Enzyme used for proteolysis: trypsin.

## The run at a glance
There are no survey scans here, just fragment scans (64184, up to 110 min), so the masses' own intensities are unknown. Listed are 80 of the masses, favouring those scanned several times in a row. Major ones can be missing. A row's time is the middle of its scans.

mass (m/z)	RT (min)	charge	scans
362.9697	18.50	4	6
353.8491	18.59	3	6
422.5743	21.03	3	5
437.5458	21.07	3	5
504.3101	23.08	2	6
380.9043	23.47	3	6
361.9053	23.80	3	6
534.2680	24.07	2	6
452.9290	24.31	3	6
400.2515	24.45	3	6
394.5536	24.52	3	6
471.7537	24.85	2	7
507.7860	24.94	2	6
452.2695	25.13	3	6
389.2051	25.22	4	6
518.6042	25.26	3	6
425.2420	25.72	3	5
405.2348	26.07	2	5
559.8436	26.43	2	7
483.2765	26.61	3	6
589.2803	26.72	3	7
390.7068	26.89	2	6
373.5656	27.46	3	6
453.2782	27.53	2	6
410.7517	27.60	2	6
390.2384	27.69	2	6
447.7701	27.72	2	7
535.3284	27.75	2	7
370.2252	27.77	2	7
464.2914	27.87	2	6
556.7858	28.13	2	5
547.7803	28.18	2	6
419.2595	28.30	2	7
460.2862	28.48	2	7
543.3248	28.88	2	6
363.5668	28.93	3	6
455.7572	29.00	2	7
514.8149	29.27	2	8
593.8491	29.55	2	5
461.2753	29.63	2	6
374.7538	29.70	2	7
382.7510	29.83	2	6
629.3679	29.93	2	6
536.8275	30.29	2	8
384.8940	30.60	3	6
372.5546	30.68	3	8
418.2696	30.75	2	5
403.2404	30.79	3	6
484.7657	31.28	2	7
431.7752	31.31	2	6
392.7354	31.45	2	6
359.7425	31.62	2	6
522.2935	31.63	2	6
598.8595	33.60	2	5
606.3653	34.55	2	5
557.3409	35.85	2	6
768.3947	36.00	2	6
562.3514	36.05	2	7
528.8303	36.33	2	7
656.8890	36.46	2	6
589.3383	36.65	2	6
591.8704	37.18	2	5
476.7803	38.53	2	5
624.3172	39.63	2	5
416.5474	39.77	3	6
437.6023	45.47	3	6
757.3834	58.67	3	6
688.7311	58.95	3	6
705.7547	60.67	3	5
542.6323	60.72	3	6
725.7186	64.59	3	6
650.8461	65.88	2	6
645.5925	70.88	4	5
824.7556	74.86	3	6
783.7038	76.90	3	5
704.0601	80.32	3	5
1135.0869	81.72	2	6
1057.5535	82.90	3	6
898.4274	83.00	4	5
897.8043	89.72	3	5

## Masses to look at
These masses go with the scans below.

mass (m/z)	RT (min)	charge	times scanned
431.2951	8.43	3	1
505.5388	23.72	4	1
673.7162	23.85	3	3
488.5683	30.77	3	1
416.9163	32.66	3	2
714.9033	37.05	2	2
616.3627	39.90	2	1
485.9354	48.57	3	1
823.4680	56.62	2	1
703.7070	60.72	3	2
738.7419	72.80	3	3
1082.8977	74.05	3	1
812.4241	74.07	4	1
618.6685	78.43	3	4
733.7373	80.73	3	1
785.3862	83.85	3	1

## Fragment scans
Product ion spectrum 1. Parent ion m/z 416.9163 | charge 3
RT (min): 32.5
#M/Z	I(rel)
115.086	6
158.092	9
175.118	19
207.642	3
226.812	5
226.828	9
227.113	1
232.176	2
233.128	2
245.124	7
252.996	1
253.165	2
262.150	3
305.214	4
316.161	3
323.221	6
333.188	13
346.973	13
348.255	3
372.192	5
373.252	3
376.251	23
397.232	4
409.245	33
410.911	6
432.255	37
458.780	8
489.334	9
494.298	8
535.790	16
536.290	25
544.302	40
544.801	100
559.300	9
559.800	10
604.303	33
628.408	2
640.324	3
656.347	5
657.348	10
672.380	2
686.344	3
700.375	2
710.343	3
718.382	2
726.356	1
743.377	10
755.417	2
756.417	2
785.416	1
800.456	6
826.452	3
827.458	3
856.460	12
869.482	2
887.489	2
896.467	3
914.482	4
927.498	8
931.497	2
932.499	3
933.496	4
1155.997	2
Peaks accounted for: y1 +R (175.12), y2 +S (262.15), y3 +A (333.19), y4 +V (432.26), y6 +GD (604.30), b1 +[TMTpro]-A (376.25), b2 +L (489.33), b3^2 +R (323.22), b5^2 +GD (409.25), b6^2 +V (458.78), b7^2 +A (494.30), y1-NH3 (158.09), y2-NH3 (245.12), y3-NH3 (316.16), y7-NH3 (743.38), y7-NH3^2 (372.19), y8-NH3 (856.46), b3-NH3 (628.41), b5-NH3 (800.46), a1 (348.26), p-H2O^3 (410.91), cleaved tag (305.21)
Proposed peptides:
1. [TMTpro]-ALRGDVASR - 99%

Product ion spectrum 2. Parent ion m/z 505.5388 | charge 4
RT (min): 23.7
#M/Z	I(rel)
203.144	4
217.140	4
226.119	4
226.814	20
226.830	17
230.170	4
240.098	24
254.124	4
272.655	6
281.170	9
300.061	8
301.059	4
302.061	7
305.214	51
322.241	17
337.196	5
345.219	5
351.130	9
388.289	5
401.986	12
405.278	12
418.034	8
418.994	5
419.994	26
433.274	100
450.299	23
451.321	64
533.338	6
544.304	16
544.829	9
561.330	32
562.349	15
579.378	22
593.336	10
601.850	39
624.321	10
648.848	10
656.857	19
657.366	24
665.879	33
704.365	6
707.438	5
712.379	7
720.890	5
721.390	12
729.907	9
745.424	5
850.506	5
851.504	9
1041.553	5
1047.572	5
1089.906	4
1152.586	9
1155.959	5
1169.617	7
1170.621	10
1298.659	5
Peaks accounted for: y1 +K[TMTpro] (451.32), y2 +Q (579.38), y3 +Q (707.44), y6^2 +RPQ (544.83), y7^2 +N (601.85), y8^2 +Q (665.88), y9^2 +Q (729.91), b1 +[TMTpro]-Q (433.27), b2 +Q (561.33), b6^2 (544.30), b8^2 +PQ (656.86), b9^2 +Q (720.89), y2-NH3 (562.35), y7-NH3^2 (593.34), y8-NH3^2 (657.37), y9-NH3^2 (721.39), b9-NH3^2 (712.38), a1 (405.28), a2 (533.34), internal-PQ (226.12), cleaved tag (305.21)
Proposed peptides:
1. [TMTpro]-QQQQNRPQQQK[TMTpro] - 99%

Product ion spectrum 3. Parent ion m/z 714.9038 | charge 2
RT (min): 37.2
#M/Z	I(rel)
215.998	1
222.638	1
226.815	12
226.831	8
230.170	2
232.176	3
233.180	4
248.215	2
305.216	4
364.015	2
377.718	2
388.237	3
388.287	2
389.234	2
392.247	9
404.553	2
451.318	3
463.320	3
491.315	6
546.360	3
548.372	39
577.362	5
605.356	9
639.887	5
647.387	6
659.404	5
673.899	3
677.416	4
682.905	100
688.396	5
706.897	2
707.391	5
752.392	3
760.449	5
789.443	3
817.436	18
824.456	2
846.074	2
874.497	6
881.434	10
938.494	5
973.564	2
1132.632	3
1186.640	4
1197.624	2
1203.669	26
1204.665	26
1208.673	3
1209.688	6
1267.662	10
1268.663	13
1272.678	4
Peaks accounted for: y1 +K[TMTpro] (451.32), y2 +P (548.37), y3 +E (677.42), y4 +M[Oxidation] (824.46), y5 +N (938.49), b1 +[TMTpro]-S (392.25), b2 +V (491.32), b3 +N (605.36), b4 +M[Oxidation] (752.39), b5 +E (881.43), y3-H2O (659.40), y4-CH4SO (760.45), y5-CH4SO (874.50), y6-CH4SO (973.56), b4-CH4SO (688.40), b5-CH4SO (817.44), a2 (463.32), a3 (577.36), p-CH4SO^2 (682.91), cleaved tag (305.22)
Proposed peptides:
1. [TMTpro]-SVNM[Oxidation]EPK[TMTpro] - 99%

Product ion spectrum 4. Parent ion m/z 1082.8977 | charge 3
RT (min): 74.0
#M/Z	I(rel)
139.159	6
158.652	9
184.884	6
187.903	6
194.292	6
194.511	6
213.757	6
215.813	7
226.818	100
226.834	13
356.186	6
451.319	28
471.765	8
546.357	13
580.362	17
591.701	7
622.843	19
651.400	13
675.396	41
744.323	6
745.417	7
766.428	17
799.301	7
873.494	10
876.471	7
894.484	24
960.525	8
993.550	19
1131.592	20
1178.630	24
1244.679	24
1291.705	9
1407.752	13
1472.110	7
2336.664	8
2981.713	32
Peaks accounted for: y1 +K[TMTpro] (451.32), y2 +E (580.36), y3 +A (651.40), y4 +D (766.43), y5 +Q (894.48), y6 +V (993.55), y8 +GQ (1178.63), y9 +I (1291.71), b2 +[TMTpro]-LQ (546.36), b3 +E (675.40), b5 +PT (873.49), b6 +S (960.53), b8 +GN (1131.59), b9 +I (1244.68), b10 +Y (1407.75), y5-H2O (876.47)
Proposed peptides:
1. [TMTpro]-LQEPTSGNIYFSGQEIGQVQDAEK[TMTpro] - 99%

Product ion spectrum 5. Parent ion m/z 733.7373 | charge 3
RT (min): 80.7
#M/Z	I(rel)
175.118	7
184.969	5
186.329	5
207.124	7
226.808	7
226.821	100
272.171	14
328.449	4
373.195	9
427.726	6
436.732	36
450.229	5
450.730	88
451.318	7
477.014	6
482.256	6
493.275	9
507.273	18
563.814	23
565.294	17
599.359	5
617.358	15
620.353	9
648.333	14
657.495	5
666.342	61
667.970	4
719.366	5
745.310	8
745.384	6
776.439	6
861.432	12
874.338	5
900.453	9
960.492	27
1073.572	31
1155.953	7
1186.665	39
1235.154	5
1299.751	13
Peaks accounted for: y1 +R (175.12), y5 (617.36), y7 +ED (861.43), y8 +V (960.49), y9 +I (1073.57), y10 +L (1186.67), y11 +I (1299.75), b2 +[TMTpro]-MQ[Deamidated] (565.29), b3 +T (666.34), b5 +PH (900.45), b5^2 (450.73), b6^2 +I (507.27), b7^2 +L (563.81), b8^2 +I (620.35), b3-H2O (648.33), b4-H2O (745.38)
Proposed peptides:
1. [TMTpro]-MQ[Deamidated]TPHILIVEDELVTR - 95%

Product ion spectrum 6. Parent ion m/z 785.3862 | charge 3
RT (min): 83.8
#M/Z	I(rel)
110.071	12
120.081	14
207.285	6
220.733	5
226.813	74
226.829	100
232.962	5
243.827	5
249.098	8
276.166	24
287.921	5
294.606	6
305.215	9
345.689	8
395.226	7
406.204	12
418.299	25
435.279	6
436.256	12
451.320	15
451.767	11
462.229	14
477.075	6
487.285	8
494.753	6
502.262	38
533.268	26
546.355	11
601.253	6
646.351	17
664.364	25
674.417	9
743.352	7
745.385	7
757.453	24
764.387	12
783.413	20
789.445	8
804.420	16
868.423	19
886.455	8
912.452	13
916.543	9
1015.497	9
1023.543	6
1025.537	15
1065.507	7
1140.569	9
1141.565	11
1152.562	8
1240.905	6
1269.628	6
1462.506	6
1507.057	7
Peaks accounted for: y2 +TR (276.17), y4 +GE (462.23), y5 +A (533.27), y6 +I (646.35), y7 +H (783.41), y8 +E (912.45), y9 +I (1025.54), y10 +D (1140.57), b1 +[TMTpro]-M (436.26), b3 +LD (664.36), b5 +M[Oxidation]G (868.42), b6 +F (1015.50), b5-CH4SO (804.42), Imm-H (110.07), Imm-F (120.08), cleaved tag (305.22), y10+i (1141.57)
Proposed peptides:
1. [TMTpro]-MLDM[Oxidation]GFAQDIEHIAGETR - 99%

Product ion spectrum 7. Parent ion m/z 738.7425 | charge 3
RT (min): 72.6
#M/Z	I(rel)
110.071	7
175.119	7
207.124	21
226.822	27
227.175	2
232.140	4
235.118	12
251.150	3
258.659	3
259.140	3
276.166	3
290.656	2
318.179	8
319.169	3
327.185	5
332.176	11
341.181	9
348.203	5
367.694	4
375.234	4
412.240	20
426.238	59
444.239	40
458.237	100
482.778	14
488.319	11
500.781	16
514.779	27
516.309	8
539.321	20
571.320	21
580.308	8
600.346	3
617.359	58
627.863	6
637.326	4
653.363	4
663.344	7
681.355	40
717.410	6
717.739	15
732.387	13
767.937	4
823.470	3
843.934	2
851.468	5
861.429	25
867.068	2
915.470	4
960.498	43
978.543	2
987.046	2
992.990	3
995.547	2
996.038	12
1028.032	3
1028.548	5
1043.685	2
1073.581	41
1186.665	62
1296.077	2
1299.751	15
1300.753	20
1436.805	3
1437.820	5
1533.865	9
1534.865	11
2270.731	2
Against scan 5, this peptide measures about 15.02 Da heavier. Recurring here: scan 5's y1, y5, y7, y8, y9, y10 and y11. Moved by the same mass, divided by the ion's charge: scan 5's b2 to 580.31, b3 to 681.36, b5 to 915.47, b5^2 to 458.24, b6^2 to 514.78.
Peaks accounted for: y1 +R (175.12), y2 +T (276.17), y3 +V (375.23), y4 +L (488.32), y5 +E (617.36), y6 +D (732.39), y7 +E (861.43), y8 +V (960.50), y9 +I (1073.58), y10 +L (1186.67), y11 +I (1299.75), y12 +H (1436.81), y13 +P (1533.87), b2 +[TMTpro]-M[Oxidation]Q (580.31), b3 +T (681.36), b5 +PH (915.47), b5^2 (458.24), b6 +I (1028.55), b6^2 (514.78), b7^2 +L (571.32), b8^2 +I (627.86), y2-NH3 (259.14), b2-CH4SO (516.31), b3-H2O (663.34), b5-CH4SO (851.47), a3 (653.36), p-CH4SO^3 (717.41), internal-PH-CO (207.12), internal-IL (227.18), internal-PH (235.12), internal-HI (251.15), internal-PHI (348.20), Imm-H (110.07), p-CH4SO^3+i (717.74), y11+i (1300.75), y12+i (1437.82), y13+i (1534.87)
Proposed peptides:
1. [TMTpro]-M[Oxidation]QTPHILIVEDELVTR - 99%

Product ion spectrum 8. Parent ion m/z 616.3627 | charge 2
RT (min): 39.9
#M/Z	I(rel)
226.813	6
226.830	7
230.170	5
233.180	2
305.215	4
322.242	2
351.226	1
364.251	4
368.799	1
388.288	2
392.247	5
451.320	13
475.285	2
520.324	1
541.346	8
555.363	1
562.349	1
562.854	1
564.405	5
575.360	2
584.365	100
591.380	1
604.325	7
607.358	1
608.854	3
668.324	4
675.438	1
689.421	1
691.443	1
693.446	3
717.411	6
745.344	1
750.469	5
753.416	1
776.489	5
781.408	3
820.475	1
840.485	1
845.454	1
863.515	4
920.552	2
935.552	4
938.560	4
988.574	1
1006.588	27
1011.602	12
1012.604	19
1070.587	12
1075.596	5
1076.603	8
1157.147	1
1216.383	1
Peaks accounted for: y1 +K[TMTpro] (451.32), y2 +L (564.41), y3 +E (693.45), b6 (668.32), b7 +L (781.41), y3-H2O (675.44), a7 (753.42), p-H2O^2 (607.36), cleaved tag (305.22)
Proposed peptides:
1. [Acetyl]-SNVPVELK[TMTpro] - 30%
2. another sequence or form - 70%

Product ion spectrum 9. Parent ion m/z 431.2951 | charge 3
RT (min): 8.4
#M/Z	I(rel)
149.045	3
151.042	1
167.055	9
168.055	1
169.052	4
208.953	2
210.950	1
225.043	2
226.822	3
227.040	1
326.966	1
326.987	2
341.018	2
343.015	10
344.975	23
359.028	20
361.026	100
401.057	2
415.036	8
Peaks accounted for: no assignments
Proposed peptides: no reliable match

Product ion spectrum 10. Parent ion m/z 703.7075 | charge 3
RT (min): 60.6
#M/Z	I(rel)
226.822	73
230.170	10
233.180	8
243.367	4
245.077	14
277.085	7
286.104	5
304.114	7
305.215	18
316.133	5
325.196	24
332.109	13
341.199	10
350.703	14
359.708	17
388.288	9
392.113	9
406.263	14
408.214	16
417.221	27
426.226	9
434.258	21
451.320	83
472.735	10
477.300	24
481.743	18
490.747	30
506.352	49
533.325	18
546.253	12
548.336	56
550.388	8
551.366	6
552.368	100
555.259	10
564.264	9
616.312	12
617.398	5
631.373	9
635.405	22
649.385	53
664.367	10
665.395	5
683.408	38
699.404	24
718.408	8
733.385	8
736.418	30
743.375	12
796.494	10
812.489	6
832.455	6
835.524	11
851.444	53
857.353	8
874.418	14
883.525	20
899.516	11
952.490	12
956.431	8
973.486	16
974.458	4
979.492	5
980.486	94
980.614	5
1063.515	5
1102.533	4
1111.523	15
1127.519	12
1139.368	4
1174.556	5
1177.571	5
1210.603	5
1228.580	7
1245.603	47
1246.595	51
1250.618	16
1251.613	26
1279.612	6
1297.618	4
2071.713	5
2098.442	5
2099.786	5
Peaks accounted for: y1 +K[TMTpro] (451.32), y2 +T (552.37), y3 +M (683.41), y4 +L (796.49), y5 +S (883.53), b1 +[TMTpro]-T (406.26), b2 +A (477.30), b3 +A (548.34), b4 +T (649.39), b5 +S (736.42), b6 +D (851.44), b7 +E (980.49), b8 +M[Oxidation] (1127.52), y3-H2O (665.40), b4-H2O (631.37), b5-H2O (718.41), a7 (952.49), internal-DE (245.08), internal-EM[Oxidation] (277.09), internal-TSD-H2O (286.10), internal-TSD (304.11), internal-SDE (332.11), internal-DEM[Oxidation] (392.11), cleaved tag (305.22)
Proposed peptides:
1. [TMTpro]-TAATSDEM[Oxidation]VSLMTK[TMTpro] - 90%
2. [TMTpro]-TAATSDEMVSLM[Oxidation]TK[TMTpro] - 5%
The site of the modification is ambiguous.

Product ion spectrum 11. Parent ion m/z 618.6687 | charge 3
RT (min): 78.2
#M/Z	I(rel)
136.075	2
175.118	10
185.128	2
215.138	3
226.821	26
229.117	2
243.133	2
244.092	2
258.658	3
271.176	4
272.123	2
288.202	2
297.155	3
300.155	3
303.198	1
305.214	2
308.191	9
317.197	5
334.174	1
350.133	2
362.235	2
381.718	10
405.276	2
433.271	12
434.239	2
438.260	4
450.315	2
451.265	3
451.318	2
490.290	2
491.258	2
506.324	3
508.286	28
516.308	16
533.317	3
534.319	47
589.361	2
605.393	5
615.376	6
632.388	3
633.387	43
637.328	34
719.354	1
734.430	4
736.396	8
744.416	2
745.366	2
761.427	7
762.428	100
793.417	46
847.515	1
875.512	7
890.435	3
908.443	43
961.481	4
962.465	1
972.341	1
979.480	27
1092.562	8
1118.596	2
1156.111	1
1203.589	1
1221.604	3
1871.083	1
Peaks accounted for: y1 +R (175.12), y2 +L (288.20), y3 +Y (451.27), y4 +G (508.29), y5 +E (637.33), y6 +V (736.40), y7 +G (793.42), y8 +D (908.44), y9 +A (979.48), y10 +L (1092.56), y11 +E (1221.60), b1 +[TMTpro]-G (362.24), b2 +A (433.27), b3 +T (534.32), b4 +V (633.39), b5 +E (762.43), b6 +L (875.51), b9 +ADG (1118.60), y2-NH3 (271.18), y3-NH3 (434.24), y4-NH3 (491.26), y8-H2O (890.44), y11-H2O (1203.59), b3-H2O (516.31), b4-H2O (615.38), b5-H2O (744.42), a2 (405.28), a3 (506.32), a4 (605.39), a5 (734.43), a6 (847.52), internal-LA (185.13), internal-EL-CO (215.14), internal-VE (229.12), internal-EL (243.13), internal-ADG (244.09), internal-DGV (272.12), internal-LAD (300.16), internal-GYL (334.17), internal-EGY (350.13), Imm-Y (136.08), cleaved tag (305.21)
Proposed peptides:
1. [TMTpro]-GATVELADGVEGYLR - 99%

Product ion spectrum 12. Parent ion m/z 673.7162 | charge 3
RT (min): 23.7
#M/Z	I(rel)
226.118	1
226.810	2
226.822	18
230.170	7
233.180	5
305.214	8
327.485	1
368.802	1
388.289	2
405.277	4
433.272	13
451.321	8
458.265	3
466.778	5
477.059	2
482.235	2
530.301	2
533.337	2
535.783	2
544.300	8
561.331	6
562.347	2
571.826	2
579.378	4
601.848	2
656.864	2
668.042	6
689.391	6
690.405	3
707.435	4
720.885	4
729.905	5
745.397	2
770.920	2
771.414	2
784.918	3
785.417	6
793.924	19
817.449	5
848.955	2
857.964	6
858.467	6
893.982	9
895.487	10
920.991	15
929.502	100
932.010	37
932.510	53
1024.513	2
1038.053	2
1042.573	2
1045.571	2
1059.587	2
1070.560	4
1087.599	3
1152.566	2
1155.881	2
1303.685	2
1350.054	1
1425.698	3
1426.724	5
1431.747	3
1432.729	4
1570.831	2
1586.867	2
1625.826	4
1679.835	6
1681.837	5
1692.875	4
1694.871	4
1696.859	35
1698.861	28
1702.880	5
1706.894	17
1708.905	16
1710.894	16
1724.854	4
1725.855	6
Same neutral mass as scan 2, at another charge and at about the same time. The peaks in common include that scan's b2, b6^2, b9^2, y1, y2, y3, y7^2 and y9^2.
Peaks accounted for: y1 +K[TMTpro] (451.32), y2 +Q (579.38), y3 +Q (707.44), y5^2 +PQ (466.78), y7^2 +NR (601.85), y9^2 +QQ (729.91), y10 +Q (1586.87), b1 +[TMTpro]-Q (433.27), b2 +Q (561.33), b3 +Q (689.39), b4 +Q (817.45), b6 +NR (1087.60), b6^2 (544.30), b9^2 +PQQ (720.89), b10^2 +Q (784.92), y2-NH3 (562.35), y3-NH3 (690.41), y5-NH3^2 (458.27), y10-NH3^2 (785.42), b6-NH3 (1070.56), b6-NH3^2 (535.78), a1 (405.28), a2 (533.34), p-NH3^3 (668.04), internal-PQQQ (482.24), cleaved tag (305.21)
Proposed peptides:
1. [TMTpro]-QQQQNRPQQQK[TMTpro] - 99%

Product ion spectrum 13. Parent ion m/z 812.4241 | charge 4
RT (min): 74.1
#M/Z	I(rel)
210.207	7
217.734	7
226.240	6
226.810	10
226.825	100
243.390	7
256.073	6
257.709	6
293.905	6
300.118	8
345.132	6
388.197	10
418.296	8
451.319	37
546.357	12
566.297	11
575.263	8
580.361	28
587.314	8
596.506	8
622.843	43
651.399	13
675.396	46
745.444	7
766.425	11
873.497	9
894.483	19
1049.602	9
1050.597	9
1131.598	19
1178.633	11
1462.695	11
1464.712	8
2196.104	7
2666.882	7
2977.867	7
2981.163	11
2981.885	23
Same neutral mass as scan 4, at another charge and at about the same time. The peaks in common include that scan's b5, b8, y1, y2, y3, y4, y5 and y8.
Peaks accounted for: y1 +K[TMTpro] (451.32), y2 +E (580.36), y3 +A (651.40), y4 +D (766.43), y5 +Q (894.48), y8 +GQV (1178.63), b1 +[TMTpro]-L (418.30), b2 +Q (546.36), b3 +E (675.40), b5 +PT (873.50), b8 +SGN (1131.60)
Proposed peptides:
1. [TMTpro]-LQEPTSGNIYFSGQEIGQVQDAEK[TMTpro] - 90%

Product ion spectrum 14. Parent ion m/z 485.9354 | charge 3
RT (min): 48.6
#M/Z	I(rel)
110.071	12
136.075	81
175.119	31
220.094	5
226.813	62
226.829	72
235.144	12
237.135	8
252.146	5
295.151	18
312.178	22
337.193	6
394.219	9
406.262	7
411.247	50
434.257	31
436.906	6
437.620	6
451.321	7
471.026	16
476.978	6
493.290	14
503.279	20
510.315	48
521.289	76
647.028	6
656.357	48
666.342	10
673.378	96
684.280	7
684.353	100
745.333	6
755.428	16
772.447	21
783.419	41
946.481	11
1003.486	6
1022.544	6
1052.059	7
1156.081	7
Peaks accounted for: y1 +R (175.12), y2 +H (312.18), y3 +V (411.25), y4 +V (510.32), y5 +Y (673.38), y5^2 (337.19), y6 +V (772.45), y8 +SY (1022.54), b1 +[TMTpro]-E (434.26), b2 +S (521.29), b3 +Y (684.35), b4 +V (783.42), b5 +Y (946.48), y2-NH3 (295.15), y3-NH3 (394.22), y6-NH3 (755.43), b2-H2O (503.28), b3-H2O (666.34), a1 (406.26), a2 (493.29), a3 (656.36), internal-VH (237.14), Imm-H (110.07), Imm-Y (136.08)
Proposed peptides:
1. [TMTpro]-ESYVYVVHR - 99%

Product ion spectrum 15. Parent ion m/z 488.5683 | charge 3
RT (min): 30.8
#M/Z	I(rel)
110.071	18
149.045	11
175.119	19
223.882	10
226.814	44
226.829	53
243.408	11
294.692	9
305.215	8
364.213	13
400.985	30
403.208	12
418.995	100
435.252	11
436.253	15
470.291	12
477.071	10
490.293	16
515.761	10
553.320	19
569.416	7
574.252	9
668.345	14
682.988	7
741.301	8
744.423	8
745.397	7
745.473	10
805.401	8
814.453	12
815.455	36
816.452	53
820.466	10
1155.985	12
Peaks accounted for: y1 +R (175.12), y4 +QLH (553.32), y5 +D (668.35), y6 +H (805.40), y6^2 (403.21), y8^2 +PQ (515.76), Imm-H (110.07)
Proposed peptides:
1. [Acetyl]-MIM[Oxidation]PQHDQLHR - 40%
2. [Acetyl]-M[Oxidation]IMPQHDQLHR - 25%
3. another sequence or form - 35%
The site of the modification is ambiguous.

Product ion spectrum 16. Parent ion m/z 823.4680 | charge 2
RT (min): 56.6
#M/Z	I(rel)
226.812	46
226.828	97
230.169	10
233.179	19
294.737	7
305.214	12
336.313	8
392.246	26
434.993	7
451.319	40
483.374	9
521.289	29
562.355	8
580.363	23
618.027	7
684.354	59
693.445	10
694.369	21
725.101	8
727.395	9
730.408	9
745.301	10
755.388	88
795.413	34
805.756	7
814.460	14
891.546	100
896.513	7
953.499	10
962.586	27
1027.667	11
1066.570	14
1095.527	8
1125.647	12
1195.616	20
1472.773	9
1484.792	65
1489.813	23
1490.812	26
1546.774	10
Peaks accounted for: y1 +K[TMTpro] (451.32), y2 +E (580.36), y3 +L (693.45), y5 +PT (891.55), y6 +A (962.59), y7 +Y (1125.65), b1 +[TMTpro]-S (392.25), b2 +E (521.29), b3 +Y (684.35), b4 +A (755.39), b7 +PTL (1066.57), b8 +E (1195.62), y2-H2O (562.36), a4 (727.40), p-H2O^2 (814.46), cleaved tag (305.21)
Proposed peptides:
1. [TMTpro]-SEYAPTLEK[TMTpro] - 99%

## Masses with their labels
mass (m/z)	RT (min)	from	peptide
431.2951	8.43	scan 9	unknown
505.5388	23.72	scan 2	[TMTpro]-QQQQNRPQQQK[TMTpro]
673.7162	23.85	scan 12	[TMTpro]-QQQQNRPQQQK[TMTpro]
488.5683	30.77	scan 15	[Acetyl]-MIM[Oxidation]PQHDQLHR (only a guess)
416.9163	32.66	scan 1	[TMTpro]-ALRGDVASR
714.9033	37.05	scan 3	[TMTpro]-SVNM[Oxidation]EPK[TMTpro]
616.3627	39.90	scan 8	[Acetyl]-SNVPVELK[TMTpro] (only a guess)
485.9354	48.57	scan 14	[TMTpro]-ESYVYVVHR
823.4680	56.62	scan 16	[TMTpro]-SEYAPTLEK[TMTpro]
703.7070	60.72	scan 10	[TMTpro]-TAATSDEM[Oxidation]VSLMTK[TMTpro] (site uncertain)
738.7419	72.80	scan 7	[TMTpro]-M[Oxidation]QTPHILIVEDELVTR
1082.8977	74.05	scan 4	[TMTpro]-LQEPTSGNIYFSGQEIGQVQDAEK[TMTpro]
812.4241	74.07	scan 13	[TMTpro]-LQEPTSGNIYFSGQEIGQVQDAEK[TMTpro]
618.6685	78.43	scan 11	[TMTpro]-GATVELADGVEGYLR
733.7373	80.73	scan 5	[TMTpro]-MQ[Deamidated]TPHILIVEDELVTR
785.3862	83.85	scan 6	[TMTpro]-MLDM[Oxidation]GFAQDIEHIAGETR